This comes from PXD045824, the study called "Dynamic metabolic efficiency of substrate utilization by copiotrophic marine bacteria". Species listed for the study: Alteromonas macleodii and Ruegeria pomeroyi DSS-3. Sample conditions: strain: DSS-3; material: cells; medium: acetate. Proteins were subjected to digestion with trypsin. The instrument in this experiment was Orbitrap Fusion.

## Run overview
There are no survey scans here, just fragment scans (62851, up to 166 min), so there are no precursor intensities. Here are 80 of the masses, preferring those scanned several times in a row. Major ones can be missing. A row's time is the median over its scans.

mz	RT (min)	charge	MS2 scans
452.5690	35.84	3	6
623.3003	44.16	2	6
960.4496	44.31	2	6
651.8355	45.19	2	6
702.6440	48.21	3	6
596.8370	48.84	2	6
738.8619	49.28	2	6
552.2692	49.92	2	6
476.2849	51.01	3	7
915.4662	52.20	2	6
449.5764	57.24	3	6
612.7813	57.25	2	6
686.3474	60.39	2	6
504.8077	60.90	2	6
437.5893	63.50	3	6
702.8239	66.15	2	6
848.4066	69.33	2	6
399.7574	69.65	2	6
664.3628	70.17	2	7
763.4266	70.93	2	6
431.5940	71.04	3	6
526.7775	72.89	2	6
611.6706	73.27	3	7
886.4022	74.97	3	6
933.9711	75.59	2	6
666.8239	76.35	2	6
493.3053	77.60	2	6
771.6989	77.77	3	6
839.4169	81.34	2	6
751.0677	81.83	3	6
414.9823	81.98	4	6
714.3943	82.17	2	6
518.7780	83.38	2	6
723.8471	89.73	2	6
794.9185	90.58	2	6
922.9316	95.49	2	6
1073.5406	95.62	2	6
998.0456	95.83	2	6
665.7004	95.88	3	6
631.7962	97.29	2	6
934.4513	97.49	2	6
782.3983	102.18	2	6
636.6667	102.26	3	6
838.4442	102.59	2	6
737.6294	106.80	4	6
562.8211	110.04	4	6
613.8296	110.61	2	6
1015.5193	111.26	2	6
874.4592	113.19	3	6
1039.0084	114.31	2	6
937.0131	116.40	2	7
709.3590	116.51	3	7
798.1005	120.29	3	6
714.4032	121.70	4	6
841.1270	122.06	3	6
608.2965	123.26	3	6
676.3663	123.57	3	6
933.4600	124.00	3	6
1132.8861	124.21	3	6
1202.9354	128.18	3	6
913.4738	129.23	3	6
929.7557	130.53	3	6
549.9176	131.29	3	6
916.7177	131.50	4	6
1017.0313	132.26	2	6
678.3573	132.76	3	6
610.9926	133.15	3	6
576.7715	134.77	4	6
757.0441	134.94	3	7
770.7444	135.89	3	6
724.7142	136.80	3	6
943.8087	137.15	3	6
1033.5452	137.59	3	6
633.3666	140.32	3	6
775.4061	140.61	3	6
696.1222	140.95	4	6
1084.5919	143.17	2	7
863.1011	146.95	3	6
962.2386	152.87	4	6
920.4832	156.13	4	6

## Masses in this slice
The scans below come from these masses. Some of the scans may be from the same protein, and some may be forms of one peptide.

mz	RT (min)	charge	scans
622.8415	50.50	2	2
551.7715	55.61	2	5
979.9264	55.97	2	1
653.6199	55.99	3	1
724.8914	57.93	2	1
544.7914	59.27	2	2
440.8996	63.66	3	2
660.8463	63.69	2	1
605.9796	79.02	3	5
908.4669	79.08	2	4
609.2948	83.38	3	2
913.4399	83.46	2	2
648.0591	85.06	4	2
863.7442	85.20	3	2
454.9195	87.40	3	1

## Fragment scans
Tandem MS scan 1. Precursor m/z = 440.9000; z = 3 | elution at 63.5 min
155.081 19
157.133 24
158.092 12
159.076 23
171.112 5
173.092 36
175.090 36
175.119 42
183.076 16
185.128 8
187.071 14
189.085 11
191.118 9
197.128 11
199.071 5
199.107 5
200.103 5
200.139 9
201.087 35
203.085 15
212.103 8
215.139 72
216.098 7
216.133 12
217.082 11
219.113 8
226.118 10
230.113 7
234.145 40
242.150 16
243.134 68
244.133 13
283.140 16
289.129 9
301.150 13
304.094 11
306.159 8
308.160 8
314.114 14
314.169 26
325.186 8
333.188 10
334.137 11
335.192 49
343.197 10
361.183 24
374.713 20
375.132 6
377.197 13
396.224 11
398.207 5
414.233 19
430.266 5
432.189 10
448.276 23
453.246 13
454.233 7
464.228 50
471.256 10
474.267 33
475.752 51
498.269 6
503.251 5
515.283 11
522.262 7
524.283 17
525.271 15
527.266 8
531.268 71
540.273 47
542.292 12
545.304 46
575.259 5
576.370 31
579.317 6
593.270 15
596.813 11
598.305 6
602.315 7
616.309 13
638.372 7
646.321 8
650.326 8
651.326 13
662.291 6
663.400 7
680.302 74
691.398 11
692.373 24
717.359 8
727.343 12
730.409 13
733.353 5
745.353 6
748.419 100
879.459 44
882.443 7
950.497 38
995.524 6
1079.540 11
Candidate: GAIEAMGDKITSK
Certainty: confident
Not ruled out: nothing close
Protein: Propionyl-CoA carboxylase alpha chain (pccA, Q5LUF3)
Ion assignments:
* 748.42 = y7
* 531.27 = y10-H2O²⁺
* 475.75 = y9²⁺
* 335.19 = y3
* 540.27 = y10²⁺
* 879.46 = y8
* 234.15 = y2
* 950.50 = y9
* 576.37 = y5
* 314.17 = int AIE
* 448.28 = y4
* 374.71 = y7²⁺
* 414.23 = int GDKI
* 242.15 = b3
* 730.41 = y7-H2O
* 301.15 = int GDK
* 216.13 = y2-H2O
* 304.09 = int MGD
* 691.40 = y6
* 596.81 = y11²⁺
* 1079.54 = y10
* 432.19 = int MGDK
* 375.13 = int AMGD
* 430.27 = y4-H2O

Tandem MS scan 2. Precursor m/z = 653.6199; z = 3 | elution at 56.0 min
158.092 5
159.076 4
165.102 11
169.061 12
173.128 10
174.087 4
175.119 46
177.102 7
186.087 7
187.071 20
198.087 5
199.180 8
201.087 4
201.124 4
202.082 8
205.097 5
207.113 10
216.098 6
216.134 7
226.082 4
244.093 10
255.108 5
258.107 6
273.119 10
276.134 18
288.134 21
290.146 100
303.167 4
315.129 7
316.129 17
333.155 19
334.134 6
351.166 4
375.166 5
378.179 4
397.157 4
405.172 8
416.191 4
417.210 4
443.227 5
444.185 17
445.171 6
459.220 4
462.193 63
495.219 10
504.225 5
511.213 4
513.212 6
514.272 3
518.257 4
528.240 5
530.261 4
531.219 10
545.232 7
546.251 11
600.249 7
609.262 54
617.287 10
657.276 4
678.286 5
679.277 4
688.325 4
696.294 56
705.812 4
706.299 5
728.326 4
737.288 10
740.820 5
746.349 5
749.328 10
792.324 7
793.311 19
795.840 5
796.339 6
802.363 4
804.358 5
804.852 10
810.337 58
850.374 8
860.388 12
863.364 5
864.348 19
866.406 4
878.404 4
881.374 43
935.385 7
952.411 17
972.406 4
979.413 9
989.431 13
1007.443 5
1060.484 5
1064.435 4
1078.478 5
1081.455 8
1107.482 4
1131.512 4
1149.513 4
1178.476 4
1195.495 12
Candidate: EGFQSSKNEAANSFGDDR
Certainty: confident
Not ruled out: nothing close
Protein: Propionyl-CoA carboxylase alpha chain (pccA, Q5LUF3)
Ion assignments:
* 290.15 = y2
* 462.19 = b4
* 810.34 = y7
* 696.29 = y6
* 609.26 = y5
* 175.12 = y1
* 881.37 = y8
* 187.07 = b2
* 864.35 = y8-NH3
* 333.16 = int GFQ
* 793.31 = y7-NH3
* 276.13 = int FQ
* 952.41 = y9
* 316.13 = b3-H2O
* 444.19 = b4-H2O
* 989.43 = b9-H2O
* 169.06 = b2-H2O
* 1195.50 = y11
* 860.39 = b8-H2O
* 495.22 = b9-H2O²⁺
* 749.33 = b14²⁺
* 273.12 = y2-NH3
* 244.09 = int NE
* 531.22 = b5-H2O
* 804.85 = y15-NH3²⁺
* 405.17 = y3
* 202.08 = int NS
* 1081.46 = y10
* 935.39 = y9-NH3
* 315.13 = int NEA
* 216.13 = int SK
* 177.10 = int GF-CO
* 792.32 = y7-H2O
* 186.09 = int AN
* 216.10 = int QS
* 445.17 = b4-NH3
* 740.82 = b14-NH3²⁺
* 158.09 = y1-NH3
* 1007.44 = b9
* 1078.48 = b10
* 746.35 = b7-H2O
* 443.23 = int KNEA
* 678.29 = y6-H2O
* 504.23 = b9²⁺
* 198.09 = int QS-H2O
* 804.36 = y15-H2O²⁺
* 205.10 = int GF
* 863.36 = y8-H2O
* 417.21 = int SSKN
* 705.81 = y13²⁺
* 1149.51 = b11
* 878.40 = b8
* 1178.48 = y11-NH3
* 1064.44 = y10-NH3
* 174.09 = int NS-CO
* 201.09 = int EA
* 303.17 = int SSK
* 397.16 = y7-NH3²⁺
* 159.08 = a2
* 459.22 = int SKNE
* 1131.51 = b11-H2O
* 226.08 = int NE-H2O

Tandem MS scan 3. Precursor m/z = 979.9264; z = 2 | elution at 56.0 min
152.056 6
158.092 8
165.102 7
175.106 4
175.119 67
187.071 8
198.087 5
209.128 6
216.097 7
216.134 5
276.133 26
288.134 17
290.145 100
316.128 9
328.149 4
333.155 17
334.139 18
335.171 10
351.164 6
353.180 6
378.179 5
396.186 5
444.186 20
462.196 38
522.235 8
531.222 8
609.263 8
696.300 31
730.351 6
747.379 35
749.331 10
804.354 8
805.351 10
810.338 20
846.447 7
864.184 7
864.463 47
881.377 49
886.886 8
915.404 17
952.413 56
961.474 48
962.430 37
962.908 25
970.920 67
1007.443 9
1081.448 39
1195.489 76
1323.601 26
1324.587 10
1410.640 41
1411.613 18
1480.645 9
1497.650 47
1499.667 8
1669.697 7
The same neutral mass as scan 2, at another charge and at about the same time. Shared peaks include that scan's y2, y5, y6, y7, y8, y9, y10 and y11.
Candidate: EGFQSSKNEAANSFGDDR
Certainty: confident
Not ruled out: nothing close
Protein: Propionyl-CoA carboxylase alpha chain (pccA, Q5LUF3)
Ion assignments:
* 290.15 = y2
* 1195.49 = y11
* 175.12 = y1
* 970.92 = parent-H2O²⁺
* 952.41 = y9
* 881.38 = y8
* 1497.65 = b14
* 1410.64 = y13
* 1081.45 = y10
* 462.20 = b4
* 696.30 = y6
* 276.13 = int FQ
* 1323.60 = y12
* 810.34 = y7
* 444.19 = b4-H2O
* 334.14 = b3
* 333.16 = int GFQ
* 915.40 = y17²⁺
* 749.33 = b14²⁺
* 1480.65 = b14-NH3
* 316.13 = b3-H2O
* 1007.44 = b9
* 609.26 = y5
* 804.35 = y15-H2O²⁺
* 531.22 = b5-H2O
* 158.09 = y1-NH3
* 187.07 = b2
* 886.89 = y16²⁺
* 1669.70 = b16
* 216.10 = int QS
* 198.09 = int QS-H2O
* 216.13 = int SK

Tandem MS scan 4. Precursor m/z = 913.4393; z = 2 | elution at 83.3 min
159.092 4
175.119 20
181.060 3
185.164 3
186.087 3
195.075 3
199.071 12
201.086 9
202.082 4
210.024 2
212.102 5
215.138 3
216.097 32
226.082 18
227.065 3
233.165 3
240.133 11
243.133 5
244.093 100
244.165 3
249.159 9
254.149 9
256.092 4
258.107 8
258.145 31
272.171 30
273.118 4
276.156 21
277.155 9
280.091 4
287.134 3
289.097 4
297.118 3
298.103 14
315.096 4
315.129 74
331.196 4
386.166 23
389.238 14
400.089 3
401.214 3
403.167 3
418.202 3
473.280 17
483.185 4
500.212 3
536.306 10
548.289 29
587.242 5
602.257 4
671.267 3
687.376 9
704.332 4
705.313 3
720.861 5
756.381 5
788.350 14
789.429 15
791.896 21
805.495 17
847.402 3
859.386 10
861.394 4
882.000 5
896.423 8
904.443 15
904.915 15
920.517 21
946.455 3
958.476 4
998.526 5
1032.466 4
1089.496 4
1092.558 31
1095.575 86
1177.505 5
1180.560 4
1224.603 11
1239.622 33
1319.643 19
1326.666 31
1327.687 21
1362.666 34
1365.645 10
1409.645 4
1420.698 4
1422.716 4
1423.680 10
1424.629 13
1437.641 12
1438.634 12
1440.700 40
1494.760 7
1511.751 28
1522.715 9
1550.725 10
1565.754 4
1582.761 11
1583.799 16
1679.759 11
Candidate: NEAANSFGDDRIFIEK
Certainty: confident
Not ruled out: nothing close
Protein: Propionyl-CoA carboxylase alpha chain (pccA, Q5LUF3)
Ion assignments:
* 244.09 = b2
* 315.13 = b3
* 1440.70 = y12
* 1239.62 = y10
* 216.10 = a2
* 258.15 = y2-H2O
* 1092.56 = y9
* 1326.67 = y11
* 1511.75 = y13
* 386.17 = b4
* 791.90 = y14²⁺
* 920.52 = y7
* 276.16 = y2
* 226.08 = b2-H2O
* 805.50 = y6
* 904.44 = parent-H2O²⁺
* 904.92 = parent-NH3²⁺
* 389.24 = y3
* 298.10 = b3-NH3
* 1438.63 = b13 13C
* 1437.64 = b13
* 1582.76 = y14
* 1679.76 = b15
* 536.31 = y4
* 1550.73 = b14
* 1423.68 = y12-NH3
* 201.09 = int EA
* 756.38 = y13²⁺
* 243.13 = int IE
* 587.24 = b6
* 720.86 = y12²⁺
* 483.19 = b5-NH3
* 1422.72 = y12-H2O
* 1409.65 = a13
* 1565.75 = y14-NH3
* 202.08 = int NS
* 273.12 = int ANS
* 297.12 = b3-H2O
* 847.40 = y15-H2O²⁺
* 227.07 = b2-NH3
* 215.14 = int IE-CO
* 500.21 = b5
* 287.13 = a3
* 186.09 = int AN

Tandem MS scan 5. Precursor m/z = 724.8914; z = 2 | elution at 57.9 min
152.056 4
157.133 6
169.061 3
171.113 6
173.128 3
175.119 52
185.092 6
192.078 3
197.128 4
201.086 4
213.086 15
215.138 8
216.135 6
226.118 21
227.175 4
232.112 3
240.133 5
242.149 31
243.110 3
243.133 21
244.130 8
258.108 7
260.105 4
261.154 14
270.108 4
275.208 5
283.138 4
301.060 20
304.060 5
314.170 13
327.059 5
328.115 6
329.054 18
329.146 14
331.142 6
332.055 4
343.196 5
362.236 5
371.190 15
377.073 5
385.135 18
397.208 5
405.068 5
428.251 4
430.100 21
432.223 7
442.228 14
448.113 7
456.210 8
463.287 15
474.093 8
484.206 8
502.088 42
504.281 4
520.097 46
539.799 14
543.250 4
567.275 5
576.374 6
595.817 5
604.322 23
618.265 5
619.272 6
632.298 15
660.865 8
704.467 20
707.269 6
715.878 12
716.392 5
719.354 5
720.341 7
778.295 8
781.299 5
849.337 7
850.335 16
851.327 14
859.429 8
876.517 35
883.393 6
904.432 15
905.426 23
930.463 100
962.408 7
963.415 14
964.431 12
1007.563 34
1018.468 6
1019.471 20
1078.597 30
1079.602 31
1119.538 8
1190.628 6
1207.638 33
Relative to scan 1, the neutral mass is about 128.09 Da heavier. The peaks in common include that scan's b3. Moved by the same mass: scan 1's y2 to 362.24 (y3 here), y3 to 463.29 (y4 here), y4 to 576.37 (y5 here), y5 to 704.47 (y6 here), y7 to 876.52 (y8 here).
Candidate: GAIEAMGDKITSKK
Certainty: confident
Not ruled out: nothing close
Protein: Propionyl-CoA carboxylase alpha chain (pccA, Q5LUF3)
Ion assignments:
* 876.52 = y8
* 1007.56 = y9
* 1207.64 = y11
* 1079.60 = y10 13C
* 242.15 = b3
* 1078.60 = y10
* 604.32 = y11²⁺
* 704.47 = y6
* 463.29 = y4
* 371.19 = b4
* 539.80 = y10²⁺
* 442.23 = b5
* 314.17 = int AIE
* 715.88 = parent-H2O²⁺
* 660.87 = y12²⁺
* 576.37 = y5
* 595.82 = y11-NH3²⁺
* 275.21 = y2
* 362.24 = y3
* 343.20 = a4
* 504.28 = y9²⁺
* 260.11 = int AMG
Probable co-eluting peptide: DPDGVIAC(cam)PAC(cam)DR, charge 2, m/z 723.31; its peaks: y1 175.12, b2 213.09, b3 328.12, b4 385.14, b5 484.21, y5 618.27, y6 778.30, y7 849.34

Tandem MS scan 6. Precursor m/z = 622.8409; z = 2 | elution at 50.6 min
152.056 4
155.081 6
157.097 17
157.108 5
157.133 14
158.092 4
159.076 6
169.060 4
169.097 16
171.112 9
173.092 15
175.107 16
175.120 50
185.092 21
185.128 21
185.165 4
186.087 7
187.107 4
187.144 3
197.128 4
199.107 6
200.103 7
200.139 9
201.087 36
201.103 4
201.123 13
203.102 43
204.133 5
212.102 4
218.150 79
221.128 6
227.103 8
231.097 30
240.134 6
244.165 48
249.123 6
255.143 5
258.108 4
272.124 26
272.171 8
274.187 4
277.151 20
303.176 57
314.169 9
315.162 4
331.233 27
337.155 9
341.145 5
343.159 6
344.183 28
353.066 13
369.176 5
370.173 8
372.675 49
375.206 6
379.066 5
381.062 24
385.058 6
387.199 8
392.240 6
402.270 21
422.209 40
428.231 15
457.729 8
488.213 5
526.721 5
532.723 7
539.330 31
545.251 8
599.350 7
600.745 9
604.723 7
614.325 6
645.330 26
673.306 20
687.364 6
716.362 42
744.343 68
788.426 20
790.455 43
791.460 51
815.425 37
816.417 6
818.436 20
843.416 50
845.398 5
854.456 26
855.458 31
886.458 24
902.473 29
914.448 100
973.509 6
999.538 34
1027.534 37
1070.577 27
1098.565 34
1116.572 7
Candidate: RAMGEQAVALAK
Certainty: confident
Not ruled out: nothing close
Protein: Propionyl-CoA carboxylase alpha chain (pccA, Q5LUF3)
Ion assignments:
* 914.45 = b9
* 218.15 = y2
* 744.34 = b7
* 843.42 = b8
* 372.68 = b7²⁺
* 422.21 = b8²⁺
* 1027.53 = b10
* 999.54 = a10
* 1098.57 = b11
* 1070.58 = a11
* 331.23 = y3
* 886.46 = a9
* 402.27 = y4
* 673.31 = b6
* 201.12 = y2-NH3
* 200.14 = y2-H2O
* 337.16 = b6²⁺
* 545.25 = b5
* 457.73 = b9²⁺
* 614.33 = parent-NH3²⁺
Probable co-eluting peptide: AEAASVAGAVDQR, charge 2, m/z 622.81; its peaks: y1 175.12, b2 201.09, b3 272.12, y2 303.18, b4 343.16, y6 645.33, y7 716.36, y10 973.51

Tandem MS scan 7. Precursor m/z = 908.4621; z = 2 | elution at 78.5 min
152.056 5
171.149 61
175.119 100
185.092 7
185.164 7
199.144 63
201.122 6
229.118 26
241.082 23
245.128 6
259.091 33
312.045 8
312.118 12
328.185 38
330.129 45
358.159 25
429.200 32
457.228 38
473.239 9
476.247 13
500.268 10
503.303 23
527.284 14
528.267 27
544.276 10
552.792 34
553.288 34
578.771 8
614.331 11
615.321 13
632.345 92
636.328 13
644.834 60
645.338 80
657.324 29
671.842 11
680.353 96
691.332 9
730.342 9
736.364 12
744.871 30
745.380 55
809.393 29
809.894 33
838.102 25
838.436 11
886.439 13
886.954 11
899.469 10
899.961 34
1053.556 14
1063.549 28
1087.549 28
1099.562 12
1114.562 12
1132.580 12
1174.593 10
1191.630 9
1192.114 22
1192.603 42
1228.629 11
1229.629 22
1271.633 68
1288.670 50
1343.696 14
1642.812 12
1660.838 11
Candidate: VVEEAPSPFLDEATRR
Certainty: confident
Not ruled out: nothing close
Protein: Propionyl-CoA carboxylase alpha chain (pccA, Q5LUF3)
Ion assignments:
* 175.12 = y1
* 680.35 = y12²⁺
* 632.35 = y5
* 645.34 = y11²⁺ 13C
* 1271.63 = y11-NH3
* 199.14 = b2
* 171.15 = a2
* 644.83 = y11²⁺
* 1288.67 = y11
* 330.13 = int EEA
* 457.23 = b4
* 328.19 = b3
* 552.79 = y9²⁺
* 259.09 = int EE
* 429.20 = int VEEA
* 744.87 = y13²⁺
* 657.32 = int PSPFLD
* 1087.55 = y9-NH3
* 528.27 = b5
* 229.12 = int VE
* 358.16 = int VEE
* 503.30 = y4
* 241.08 = int EE-H2O
* 615.32 = y5-NH3
* 736.36 = y13-NH3²⁺
* 312.12 = int EEA-H2O
* 614.33 = y5-H2O
* 671.84 = y12-NH3²⁺
* 544.28 = y9-NH3²⁺
* 500.27 = a5
* 1174.59 = y10-NH3
* 473.24 = int PFLD
* 730.34 = y6-NH3
* 185.09 = int PS
* 245.13 = int PF
* 201.12 = int VE-CO

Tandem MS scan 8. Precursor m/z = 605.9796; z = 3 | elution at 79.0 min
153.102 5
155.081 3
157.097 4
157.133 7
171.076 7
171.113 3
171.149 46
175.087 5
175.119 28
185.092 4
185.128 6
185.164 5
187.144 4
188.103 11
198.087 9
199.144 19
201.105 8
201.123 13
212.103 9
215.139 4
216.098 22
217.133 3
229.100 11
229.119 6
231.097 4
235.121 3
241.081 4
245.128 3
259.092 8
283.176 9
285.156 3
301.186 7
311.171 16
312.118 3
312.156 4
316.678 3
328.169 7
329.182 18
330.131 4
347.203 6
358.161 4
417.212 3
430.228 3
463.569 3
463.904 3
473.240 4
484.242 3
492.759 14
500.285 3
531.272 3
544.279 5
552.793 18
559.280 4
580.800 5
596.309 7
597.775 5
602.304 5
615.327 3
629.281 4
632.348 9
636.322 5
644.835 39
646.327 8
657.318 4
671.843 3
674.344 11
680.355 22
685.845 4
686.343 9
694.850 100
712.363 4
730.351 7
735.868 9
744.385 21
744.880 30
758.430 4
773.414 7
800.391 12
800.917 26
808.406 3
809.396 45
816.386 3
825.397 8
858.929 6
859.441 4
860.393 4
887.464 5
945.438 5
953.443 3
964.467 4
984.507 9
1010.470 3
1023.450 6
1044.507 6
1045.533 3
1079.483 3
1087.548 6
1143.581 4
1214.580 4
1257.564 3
The same neutral mass as scan 7, in a different charge state and at about the same time. Shared peaks include that scan's b2, y1, y5, y9²⁺, y11²⁺, y12²⁺ and y13²⁺.
Candidate: VVEEAPSPFLDEATRR
Certainty: confident
Not ruled out: nothing close
Protein: Propionyl-CoA carboxylase alpha chain (pccA, Q5LUF3)
Ion assignments:
* 171.15 = a2
* 809.40 = b8
* 644.84 = y11²⁺
* 744.88 = y13²⁺
* 175.12 = y1
* 680.36 = y12²⁺
* 199.14 = b2
* 552.79 = y9²⁺
* 800.39 = y14-H2O²⁺
* 632.35 = y5
* 735.87 = y13-H2O²⁺
* 730.35 = y6-NH3
* 596.31 = y10²⁺
* 1087.55 = y9-NH3
* 858.93 = y15²⁺
* 636.32 = y11-NH3²⁺
* 544.28 = y9-NH3²⁺
* 473.24 = int PFLD
* 330.13 = int EEA
* 358.16 = int VEE
* 615.33 = y5-NH3
* 312.12 = int EEA-H2O
* 316.68 = y5²⁺
* 671.84 = y12-NH3²⁺
Probable co-eluting peptide: IAVDC(cam)PHYDWPDTAR, charge 3, m/z 605.94; its peaks: b2 185.13, y3 347.20, y5 559.28, y7 860.39, y8 1023.45, y10 1257.56

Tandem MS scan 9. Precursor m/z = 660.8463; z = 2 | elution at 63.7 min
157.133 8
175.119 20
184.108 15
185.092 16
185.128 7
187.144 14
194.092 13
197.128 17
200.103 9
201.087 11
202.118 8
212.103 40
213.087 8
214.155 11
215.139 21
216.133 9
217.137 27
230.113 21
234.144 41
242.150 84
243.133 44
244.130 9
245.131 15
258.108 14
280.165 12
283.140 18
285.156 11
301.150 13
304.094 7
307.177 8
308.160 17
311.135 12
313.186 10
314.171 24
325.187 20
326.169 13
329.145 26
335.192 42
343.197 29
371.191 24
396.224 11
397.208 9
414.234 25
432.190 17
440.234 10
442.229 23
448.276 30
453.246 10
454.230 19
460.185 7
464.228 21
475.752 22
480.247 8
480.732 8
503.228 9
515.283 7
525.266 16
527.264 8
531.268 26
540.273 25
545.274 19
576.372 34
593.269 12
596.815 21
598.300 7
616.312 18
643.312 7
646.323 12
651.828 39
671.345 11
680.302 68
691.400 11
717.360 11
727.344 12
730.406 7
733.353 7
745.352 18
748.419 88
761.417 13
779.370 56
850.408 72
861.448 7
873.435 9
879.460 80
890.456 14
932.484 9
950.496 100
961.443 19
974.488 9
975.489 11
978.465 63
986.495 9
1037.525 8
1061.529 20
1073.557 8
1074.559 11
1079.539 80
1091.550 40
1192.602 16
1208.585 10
The same neutral mass as scan 1, at another charge and at about the same time. The peaks in common include scan 1's y6, y7, y8, y9, y9²⁺, y10, y10²⁺ and y11²⁺.
Candidate: GAIEAMGDKITSK
Certainty: confident
Not ruled out: nothing close
Protein: Propionyl-CoA carboxylase alpha chain (pccA, Q5LUF3)
Ion assignments:
* 950.50 = y9
* 748.42 = y7
* 242.15 = b3
* 1079.54 = y10
* 879.46 = y8
* 243.13 = int IE
* 335.19 = y3
* 234.14 = y2
* 576.37 = y5
* 448.28 = y4
* 531.27 = y10-H2O²⁺
* 414.23 = a5
* 540.27 = y10²⁺
* 371.19 = b4
* 314.17 = int AIE
* 442.23 = b5
* 475.75 = y9²⁺
* 215.14 = int IT
* 596.82 = y11²⁺
* 1061.53 = y10-H2O
* 197.13 = int IT-H2O
* 432.19 = int MGDK
* 187.14 = int IT-CO
* 301.15 = int GDK
* 214.16 = a3
* 201.09 = int EA
* 691.40 = y6
* 440.23 = y8²⁺
* 986.50 = b10
* 932.48 = y9-H2O
* 244.13 = int DK
* 216.13 = y2-H2O
* 157.13 = int AI-CO
* 185.13 = int AI
* 304.09 = int MGD
* 861.45 = y8-H2O
* 730.41 = y7-H2O
Probable co-eluting peptide: QTIQAVSESAMR, charge 2, m/z 660.83; its peaks: y1 175.12, b2 230.11, b3 343.20, y4 464.23, y5 593.27, y6 680.30, y7 779.37, y8 850.41, y9 978.47, y10 1091.55, y11 1192.60

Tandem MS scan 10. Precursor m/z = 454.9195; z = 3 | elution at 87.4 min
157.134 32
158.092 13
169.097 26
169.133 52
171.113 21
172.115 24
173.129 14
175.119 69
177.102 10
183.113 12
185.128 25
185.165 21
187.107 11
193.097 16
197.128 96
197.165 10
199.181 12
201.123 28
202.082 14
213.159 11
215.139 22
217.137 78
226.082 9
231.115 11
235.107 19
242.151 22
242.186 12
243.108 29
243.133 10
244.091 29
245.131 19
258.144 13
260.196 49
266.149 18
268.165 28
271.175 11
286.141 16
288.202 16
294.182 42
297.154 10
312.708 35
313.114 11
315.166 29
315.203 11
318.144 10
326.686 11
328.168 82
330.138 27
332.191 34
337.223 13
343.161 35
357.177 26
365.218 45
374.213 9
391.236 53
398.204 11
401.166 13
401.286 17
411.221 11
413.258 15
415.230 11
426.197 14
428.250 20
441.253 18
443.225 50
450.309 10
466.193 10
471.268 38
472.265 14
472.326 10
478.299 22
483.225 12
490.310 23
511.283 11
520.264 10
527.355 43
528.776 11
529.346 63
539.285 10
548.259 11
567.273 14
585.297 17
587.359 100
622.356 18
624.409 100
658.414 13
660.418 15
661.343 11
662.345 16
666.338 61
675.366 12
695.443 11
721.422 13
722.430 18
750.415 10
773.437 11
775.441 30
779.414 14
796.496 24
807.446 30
Candidate: ISNQIGYPVMIK
Certainty: confident
Not ruled out: nothing close
Protein: Propionyl-CoA carboxylase alpha chain (pccA, Q5LUF3)
Ion assignments:
* 587.36 = y5
* 391.24 = y3
* 443.23 = b4
* 260.20 = y2
* 294.18 = y5²⁺
* 807.45 = y7
* 315.17 = b3
* 201.12 = b2
* 490.31 = y4
* 173.13 = a2
* 426.20 = b4-NH3
* 242.19 = y2-H2O
* 183.11 = b2-H2O
* 415.23 = a4
* 750.42 = y6
* 539.29 = b5-NH3
* 297.15 = b3-H2O
* 374.21 = y3-NH3
Probable co-eluting peptide: IGADVITAPPAVIK, charge 3, m/z 455.61; its peaks: b2 171.11, b3 242.15, b4 357.18, y5 527.36, y6 624.41, y7 695.44, y8 796.50

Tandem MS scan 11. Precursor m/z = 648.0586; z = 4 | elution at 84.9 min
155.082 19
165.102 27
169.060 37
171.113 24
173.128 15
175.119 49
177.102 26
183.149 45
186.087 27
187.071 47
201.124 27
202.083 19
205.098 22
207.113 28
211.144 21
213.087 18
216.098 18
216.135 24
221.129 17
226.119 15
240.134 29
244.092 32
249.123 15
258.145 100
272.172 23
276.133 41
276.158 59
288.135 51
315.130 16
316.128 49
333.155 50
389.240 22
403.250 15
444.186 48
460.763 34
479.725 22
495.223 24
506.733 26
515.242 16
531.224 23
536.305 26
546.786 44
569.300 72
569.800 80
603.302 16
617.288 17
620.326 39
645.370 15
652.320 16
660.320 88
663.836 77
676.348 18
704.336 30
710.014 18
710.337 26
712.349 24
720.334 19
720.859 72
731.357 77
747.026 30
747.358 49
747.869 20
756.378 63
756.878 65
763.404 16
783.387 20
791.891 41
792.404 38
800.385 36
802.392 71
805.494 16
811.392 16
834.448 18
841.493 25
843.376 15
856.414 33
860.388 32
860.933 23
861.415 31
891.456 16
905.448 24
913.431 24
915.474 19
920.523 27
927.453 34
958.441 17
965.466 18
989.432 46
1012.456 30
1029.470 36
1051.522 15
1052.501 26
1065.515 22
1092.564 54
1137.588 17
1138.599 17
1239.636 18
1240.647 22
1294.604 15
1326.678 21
Relative to scan 3, this peptide measures about 630.37 Da heavier. The peaks in common include that scan's b2. Moved by the same mass: scan 3's y1 to 805.49 (y6 here), y2 to 920.52 (y7 here), y5 to 1239.64 (y10 here), y6 to 1326.68 (y11 here).
Candidate: EGFQSSKNEAANSFGDDRIFIEK
Certainty: confident
Not ruled out: nothing close
Protein: Propionyl-CoA carboxylase alpha chain (pccA, Q5LUF3)
Ion assignments:
* 258.15 = y2-H2O
* 663.84 = y11²⁺
* 720.86 = y12²⁺
* 756.88 = y13²⁺ 13C
* 756.38 = y13²⁺
* 276.16 = y2
* 1092.56 = y9
* 333.16 = int GFQ
* 316.13 = b3-H2O
* 444.19 = b4-H2O
* 187.07 = b2
* 989.43 = b9-H2O
* 546.79 = y9²⁺
* 791.89 = y14²⁺
* 620.33 = y10²⁺
* 169.06 = b2-H2O
* 460.76 = y7²⁺
* 856.41 = y15²⁺
* 860.39 = b8-H2O
* 920.52 = y7
* 536.31 = y4
* 495.22 = b9-H2O²⁺
* 913.43 = y16²⁺
* 712.35 = y12-NH3²⁺
* 531.22 = b5-H2O
* 389.24 = y3
* 1240.65 = y10 13C
* 1326.68 = y11
* 783.39 = y14-NH3²⁺
* 747.87 = y13-NH3²⁺
* 710.01 = y19³⁺
* 1239.64 = y10
* 315.13 = int NEA
* 805.49 = y6
* 403.25 = y6²⁺

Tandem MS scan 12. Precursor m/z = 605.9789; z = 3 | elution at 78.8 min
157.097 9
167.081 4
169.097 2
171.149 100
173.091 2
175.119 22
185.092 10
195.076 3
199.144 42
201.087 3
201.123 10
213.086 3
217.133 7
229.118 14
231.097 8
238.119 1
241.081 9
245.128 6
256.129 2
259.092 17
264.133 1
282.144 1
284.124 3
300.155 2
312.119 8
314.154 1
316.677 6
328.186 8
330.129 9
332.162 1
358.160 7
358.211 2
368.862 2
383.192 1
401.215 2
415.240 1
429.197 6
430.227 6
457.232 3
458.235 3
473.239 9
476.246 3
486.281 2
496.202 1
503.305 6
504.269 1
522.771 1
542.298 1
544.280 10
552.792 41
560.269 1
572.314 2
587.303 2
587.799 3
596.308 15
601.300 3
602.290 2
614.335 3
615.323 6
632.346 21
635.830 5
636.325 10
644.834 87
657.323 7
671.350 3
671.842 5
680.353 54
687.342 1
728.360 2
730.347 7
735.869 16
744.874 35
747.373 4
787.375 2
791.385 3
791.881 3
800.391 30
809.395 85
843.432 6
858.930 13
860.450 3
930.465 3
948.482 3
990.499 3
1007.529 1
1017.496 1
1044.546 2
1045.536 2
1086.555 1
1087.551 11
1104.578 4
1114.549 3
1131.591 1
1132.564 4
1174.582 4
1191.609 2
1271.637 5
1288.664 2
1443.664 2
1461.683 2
Same precursor as scan 8 and at about the same time. Shared peaks include that scan's y5, y5²⁺, y9²⁺, y10²⁺, y11²⁺, y12²⁺, y13²⁺ and y15²⁺.
Candidate: VVEEAPSPFLDEATRR
Certainty: confident
Not ruled out: nothing close
Protein: Propionyl-CoA carboxylase alpha chain (pccA, Q5LUF3)
Ion assignments:
* 171.15 = a2
* 644.83 = y11²⁺
* 809.40 = b8
* 680.35 = y12²⁺
* 199.14 = b2
* 552.79 = y9²⁺
* 744.87 = y13²⁺
* 800.39 = y14-H2O²⁺
* 175.12 = y1
* 632.35 = y5
* 259.09 = int EE
* 735.87 = y13-H2O²⁺
* 596.31 = y10²⁺
* 229.12 = int VE
* 858.93 = y15²⁺
* 1087.55 = y9-NH3
* 201.12 = int VE-CO
* 544.28 = y9-NH3²⁺
* 185.09 = int PS
* 636.33 = y11-NH3²⁺
* 241.08 = int EE-H2O
* 330.13 = int EEA
* 473.24 = int PFLD
* 157.10 = int PS-CO
* 328.19 = b3
* 231.10 = int EE-CO
* 312.12 = int EEA-H2O
* 217.13 = int PF-CO
* 730.35 = y6-NH3
* 358.16 = int VEE
* 657.32 = int PSPFLD
* 843.43 = y7-NH3
* 245.13 = int PF
* 316.68 = y5²⁺
* 615.32 = y5-NH3
* 503.31 = y4
* 429.20 = int VEEA
* 1271.64 = y11-NH3
* 635.83 = y11-H2O²⁺
* 671.84 = y12-NH3²⁺
* 1104.58 = y9
* 1174.58 = y10-NH3
* 167.08 = int PS-H2O
* 747.37 = y6
* 990.50 = y8-NH3
* 201.09 = int EA
* 458.24 = int EATR
* 860.45 = y7
* 671.35 = y12-H2O²⁺
* 791.39 = b8-H2O
* 587.80 = y10-NH3²⁺
* 457.23 = b4
* 614.34 = y5-H2O
* 1288.66 = y11
* 256.13 = int APS
* 486.28 = y4-NH3
* 358.21 = int PFL
* 169.10 = int AP
* 1191.61 = y10
* 587.30 = y10-H2O²⁺
* 173.09 = int AT
* 542.30 = int PSPFL
* 504.27 = y8²⁺
* 1007.53 = y8
* 238.12 = int APS-H2O
* 415.24 = y3-NH3
* 332.16 = int SPF
* 264.13 = int PSP-H2O
* 282.14 = int PSP

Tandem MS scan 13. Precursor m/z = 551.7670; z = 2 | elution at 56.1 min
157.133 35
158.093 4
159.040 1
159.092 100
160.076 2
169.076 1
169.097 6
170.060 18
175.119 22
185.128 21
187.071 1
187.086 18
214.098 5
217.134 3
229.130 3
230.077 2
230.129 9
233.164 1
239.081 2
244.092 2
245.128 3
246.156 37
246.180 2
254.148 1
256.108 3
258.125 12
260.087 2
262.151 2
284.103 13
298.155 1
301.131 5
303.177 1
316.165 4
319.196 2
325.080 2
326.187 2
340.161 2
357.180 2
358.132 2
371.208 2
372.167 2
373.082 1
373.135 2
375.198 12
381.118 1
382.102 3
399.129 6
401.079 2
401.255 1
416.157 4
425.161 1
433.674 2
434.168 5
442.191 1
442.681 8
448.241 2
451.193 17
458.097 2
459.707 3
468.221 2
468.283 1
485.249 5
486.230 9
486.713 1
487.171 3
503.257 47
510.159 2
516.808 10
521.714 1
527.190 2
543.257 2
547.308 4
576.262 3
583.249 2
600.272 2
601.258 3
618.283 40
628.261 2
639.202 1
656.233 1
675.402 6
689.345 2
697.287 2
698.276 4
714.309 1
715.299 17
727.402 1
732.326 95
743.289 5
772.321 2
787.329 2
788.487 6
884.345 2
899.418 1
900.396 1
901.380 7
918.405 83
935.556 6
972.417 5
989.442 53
Candidate: IAWNDQEAR
Certainty: confident
Not ruled out: nothing close
Protein: Propionyl-CoA carboxylase alpha chain (pccA, Q5LUF3)
Ion assignments:
* 159.09 = immonium W
* 732.33 = y6
* 918.41 = y7
* 989.44 = y8
* 503.26 = y4
* 618.28 = y5
* 246.16 = y2
* 157.13 = a2
* 175.12 = y1
* 185.13 = b2
* 715.30 = y6-NH3
* 451.19 = y7-NH3²⁺
* 375.20 = y3
* 258.13 = int AW
* 230.13 = int AW-CO
* 486.23 = y4-NH3
* 901.38 = y7-NH3
* 972.42 = y8-NH3
* 485.25 = b4
* 301.13 = y5-NH3²⁺
* 158.09 = y1-NH3
* 416.16 = int WND
* 229.13 = y2-NH3
* 601.26 = y5-NH3
* 459.71 = y7²⁺
* 468.22 = b4-NH3
* 371.21 = b3
* 543.26 = parent-NH3²⁺
* 583.25 = b5-NH3
* 372.17 = int AWN
* 230.08 = int ND
* 600.27 = b5
* 373.14 = int DQE
* 244.09 = int DQ
* 714.31 = y6-H2O
* 900.40 = y7-H2O
* 486.71 = y8-NH3²⁺

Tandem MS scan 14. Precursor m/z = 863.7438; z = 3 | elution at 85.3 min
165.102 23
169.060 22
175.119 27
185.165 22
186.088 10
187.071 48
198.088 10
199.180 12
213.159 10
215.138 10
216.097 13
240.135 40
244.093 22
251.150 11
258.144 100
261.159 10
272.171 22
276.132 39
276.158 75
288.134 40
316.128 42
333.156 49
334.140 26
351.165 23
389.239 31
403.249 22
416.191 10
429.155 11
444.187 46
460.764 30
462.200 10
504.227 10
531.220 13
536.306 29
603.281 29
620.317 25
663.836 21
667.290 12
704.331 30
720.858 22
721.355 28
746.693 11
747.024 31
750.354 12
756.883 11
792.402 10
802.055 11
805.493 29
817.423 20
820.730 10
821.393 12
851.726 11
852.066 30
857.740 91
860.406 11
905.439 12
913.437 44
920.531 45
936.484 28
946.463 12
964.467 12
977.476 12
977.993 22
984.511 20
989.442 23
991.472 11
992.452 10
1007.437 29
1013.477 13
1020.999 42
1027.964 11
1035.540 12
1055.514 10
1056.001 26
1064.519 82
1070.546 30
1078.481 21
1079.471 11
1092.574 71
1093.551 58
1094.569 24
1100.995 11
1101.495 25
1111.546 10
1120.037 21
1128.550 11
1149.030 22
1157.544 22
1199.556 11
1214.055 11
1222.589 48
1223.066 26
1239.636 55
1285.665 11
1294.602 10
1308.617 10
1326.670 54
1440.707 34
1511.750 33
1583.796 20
The same neutral mass as scan 11, in a different charge state and at about the same time. Shared peaks include scan 11's y7²⁺, y9, y10, y10²⁺, y11, y11²⁺, y12²⁺ and y16²⁺.
Candidate: EGFQSSKNEAANSFGDDRIFIEK
Certainty: confident
Not ruled out: nothing close
Protein: Propionyl-CoA carboxylase alpha chain (pccA, Q5LUF3)
Ion assignments:
* 258.14 = y2-H2O
* 857.74 = parent-H2O³⁺
* 1064.52 = y19²⁺
* 276.16 = y2
* 1092.57 = y9
* 1239.64 = y10
* 1326.67 = y11
* 333.16 = int GFQ
* 187.07 = b2
* 444.19 = b4-H2O
* 920.53 = y7
* 913.44 = y16²⁺
* 1021.00 = y18²⁺
* 316.13 = b3-H2O
* 276.13 = int FQ
* 1440.71 = y12
* 1511.75 = y13
* 389.24 = y3
* 460.76 = y7²⁺
* 805.49 = y6
* 536.31 = y4
* 1007.44 = b9
* 721.36 = y12²⁺ 13C
* 1056.00 = y19-NH3²⁺
* 334.14 = b3
* 1101.50 = b20²⁺ 13C
* 620.32 = y10²⁺
* 989.44 = b9-H2O
* 244.09 = int NE
* 1149.03 = b21-NH3²⁺
* 720.86 = y12²⁺
* 1157.54 = b21²⁺
* 403.25 = y6²⁺
* 169.06 = b2-H2O
* 1120.04 = y20-NH3²⁺
* 1078.48 = b10
* 663.84 = y11²⁺
* 531.22 = b5-H2O
* 216.10 = int QS
* 1035.54 = y8
* 977.48 = y17²⁺
* 667.29 = b13-NH3²⁺
* 1101.00 = b20²⁺
* 1128.55 = y20²⁺
* 261.16 = int IF
* 504.23 = b9²⁺
* 820.73 = y22³⁺
* 462.20 = b4
* 198.09 = int QS-H2O
* 1055.51 = y19-H2O²⁺
* 186.09 = int AN

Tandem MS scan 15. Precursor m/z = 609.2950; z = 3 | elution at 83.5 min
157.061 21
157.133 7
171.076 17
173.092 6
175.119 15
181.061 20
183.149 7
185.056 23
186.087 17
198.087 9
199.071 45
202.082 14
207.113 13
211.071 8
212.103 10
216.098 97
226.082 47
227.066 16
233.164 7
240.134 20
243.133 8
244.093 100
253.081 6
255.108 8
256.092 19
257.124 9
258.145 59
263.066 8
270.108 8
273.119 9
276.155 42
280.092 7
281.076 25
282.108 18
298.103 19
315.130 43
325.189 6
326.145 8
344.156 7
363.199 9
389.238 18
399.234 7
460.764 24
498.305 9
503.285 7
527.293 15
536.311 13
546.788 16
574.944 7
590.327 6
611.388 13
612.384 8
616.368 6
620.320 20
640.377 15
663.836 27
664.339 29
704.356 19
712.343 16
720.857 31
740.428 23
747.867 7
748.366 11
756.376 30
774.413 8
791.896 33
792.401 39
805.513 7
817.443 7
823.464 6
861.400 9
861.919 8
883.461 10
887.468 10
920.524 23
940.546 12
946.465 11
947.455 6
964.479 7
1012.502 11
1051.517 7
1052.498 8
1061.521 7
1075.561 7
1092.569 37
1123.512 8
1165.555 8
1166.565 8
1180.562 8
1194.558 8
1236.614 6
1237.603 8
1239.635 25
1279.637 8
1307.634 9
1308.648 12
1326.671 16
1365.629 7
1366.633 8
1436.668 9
Same neutral mass as scan 4, in a different charge state and at about the same time. Recurring here: that scan's y4, y7, y9, y10, y11, y12²⁺, y13²⁺ and y14²⁺.
Candidate: NEAANSFGDDRIFIEK
Certainty: confident
Not ruled out: nothing close
Protein: Propionyl-CoA carboxylase alpha chain (pccA, Q5LUF3)
Ion assignments:
* 244.09 = b2
* 216.10 = a2
* 258.15 = y2-H2O
* 226.08 = b2-H2O
* 315.13 = b3
* 276.16 = y2
* 792.40 = y14²⁺ 13C
* 1092.57 = y9
* 791.90 = y14²⁺
* 720.86 = y12²⁺
* 756.38 = y13²⁺
* 664.34 = y11²⁺ 13C
* 663.84 = y11²⁺
* 1239.64 = y10
* 460.76 = y7²⁺
* 920.52 = y7
* 620.32 = y10²⁺
* 298.10 = b3-NH3
* 389.24 = y3
* 186.09 = int AN
* 227.07 = b2-NH3
* 712.34 = y12-NH3²⁺
* 1326.67 = y11
* 546.79 = y9²⁺
* 202.08 = int NS
* 536.31 = y4
* 1308.65 = y11-H2O
* 748.37 = y13-NH3²⁺ 13C
* 257.12 = int AAN
* 273.12 = int ANS
* 255.11 = int ANS-H2O
* 243.13 = int IE
* 344.16 = int AANS
* 503.29 = int IFIE
* 747.87 = y13-NH3²⁺

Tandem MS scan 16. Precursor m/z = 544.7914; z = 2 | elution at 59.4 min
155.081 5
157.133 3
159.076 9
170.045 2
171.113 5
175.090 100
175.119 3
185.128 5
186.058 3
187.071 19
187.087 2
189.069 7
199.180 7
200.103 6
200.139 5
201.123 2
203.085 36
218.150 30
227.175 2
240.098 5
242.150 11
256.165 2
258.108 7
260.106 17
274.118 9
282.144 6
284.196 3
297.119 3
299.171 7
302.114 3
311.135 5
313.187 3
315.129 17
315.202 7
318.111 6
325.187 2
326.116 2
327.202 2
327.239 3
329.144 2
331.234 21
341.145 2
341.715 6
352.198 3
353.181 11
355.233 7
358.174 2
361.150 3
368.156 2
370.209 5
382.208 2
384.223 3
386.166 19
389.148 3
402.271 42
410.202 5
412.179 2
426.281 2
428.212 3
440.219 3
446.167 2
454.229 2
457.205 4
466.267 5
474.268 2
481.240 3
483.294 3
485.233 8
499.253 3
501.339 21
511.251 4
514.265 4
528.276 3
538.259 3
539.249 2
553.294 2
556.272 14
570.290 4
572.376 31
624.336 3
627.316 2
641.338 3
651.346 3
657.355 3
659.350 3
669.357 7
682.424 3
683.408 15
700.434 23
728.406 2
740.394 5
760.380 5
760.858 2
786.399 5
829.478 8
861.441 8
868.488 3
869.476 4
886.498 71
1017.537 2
Against scan 6, the neutral mass is about 156.10 Da lighter. Shared peaks include that scan's y2, y3 and y4. Shifted by that mass: that scan's b5 to 389.15 (b4 here).
Candidate: AMGEQAVALAK
Certainty: confident
Not ruled out: nothing close
Protein: Propionyl-CoA carboxylase alpha chain (pccA, Q5LUF3)
Ion assignments:
* 175.09 = a2
* 886.50 = y9
* 402.27 = y4
* 203.09 = b2
* 572.38 = y6
* 218.15 = y2
* 700.43 = y7
* 501.34 = y5
* 331.23 = y3
* 187.07 = int GE
* 386.17 = int GEQA
* 315.13 = int GEQ
* 260.11 = b3
* 683.41 = y7-NH3
* 242.15 = int AVA
* 159.08 = int GE-CO
* 829.48 = y8
* 258.11 = int EQ
* 299.17 = int QAV
* 189.07 = int MG
* 355.23 = int AVAL
* 318.11 = int MGE
* 200.10 = int QA
* 370.21 = int QAVA
* 311.14 = int EQA-H2O
* 171.11 = int AV
* 200.14 = y2-H2O
* 240.10 = int EQ-H2O
* 185.13 = int AL
* 869.48 = y9-NH3
* 389.15 = b4
* 284.20 = int VAL
* 868.49 = y9-H2O
* 157.13 = int AL-CO
* 297.12 = int GEQ-H2O
* 428.21 = int EQAV
* 329.14 = int EQA
* 256.17 = int ALA
* 201.12 = y2-NH3
* 1017.54 = y10
* 446.17 = int MGEQ

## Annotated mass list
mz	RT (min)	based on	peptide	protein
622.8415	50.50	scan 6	RAMGEQAVALAK	pccA
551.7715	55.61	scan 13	IAWNDQEAR	pccA
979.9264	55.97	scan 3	EGFQSSKNEAANSFGDDR	pccA
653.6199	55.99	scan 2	EGFQSSKNEAANSFGDDR	pccA
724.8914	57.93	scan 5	GAIEAMGDKITSKK	pccA
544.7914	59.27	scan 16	AMGEQAVALAK	pccA
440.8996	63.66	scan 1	GAIEAMGDKITSK	pccA
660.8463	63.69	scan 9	GAIEAMGDKITSK	pccA
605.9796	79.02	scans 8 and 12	VVEEAPSPFLDEATRR	pccA
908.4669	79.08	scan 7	VVEEAPSPFLDEATRR	pccA
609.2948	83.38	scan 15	NEAANSFGDDRIFIEK	pccA
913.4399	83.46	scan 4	NEAANSFGDDRIFIEK	pccA
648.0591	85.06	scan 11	EGFQSSKNEAANSFGDDRIFIEK	pccA
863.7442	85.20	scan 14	EGFQSSKNEAANSFGDDRIFIEK	pccA
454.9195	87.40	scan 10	ISNQIGYPVMIK	pccA

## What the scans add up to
- Scans 1, 2, 3, 4, 5, 6, 7, 8, 9, 10, 11, 12, 13, 14, 15 and 16: 10 peptides of Propionyl-CoA carboxylase alpha chain (pccA, Q5LUF3). These scans cover residues 108-121, 147-158, 170-201 and 238-264 of its 681 residues.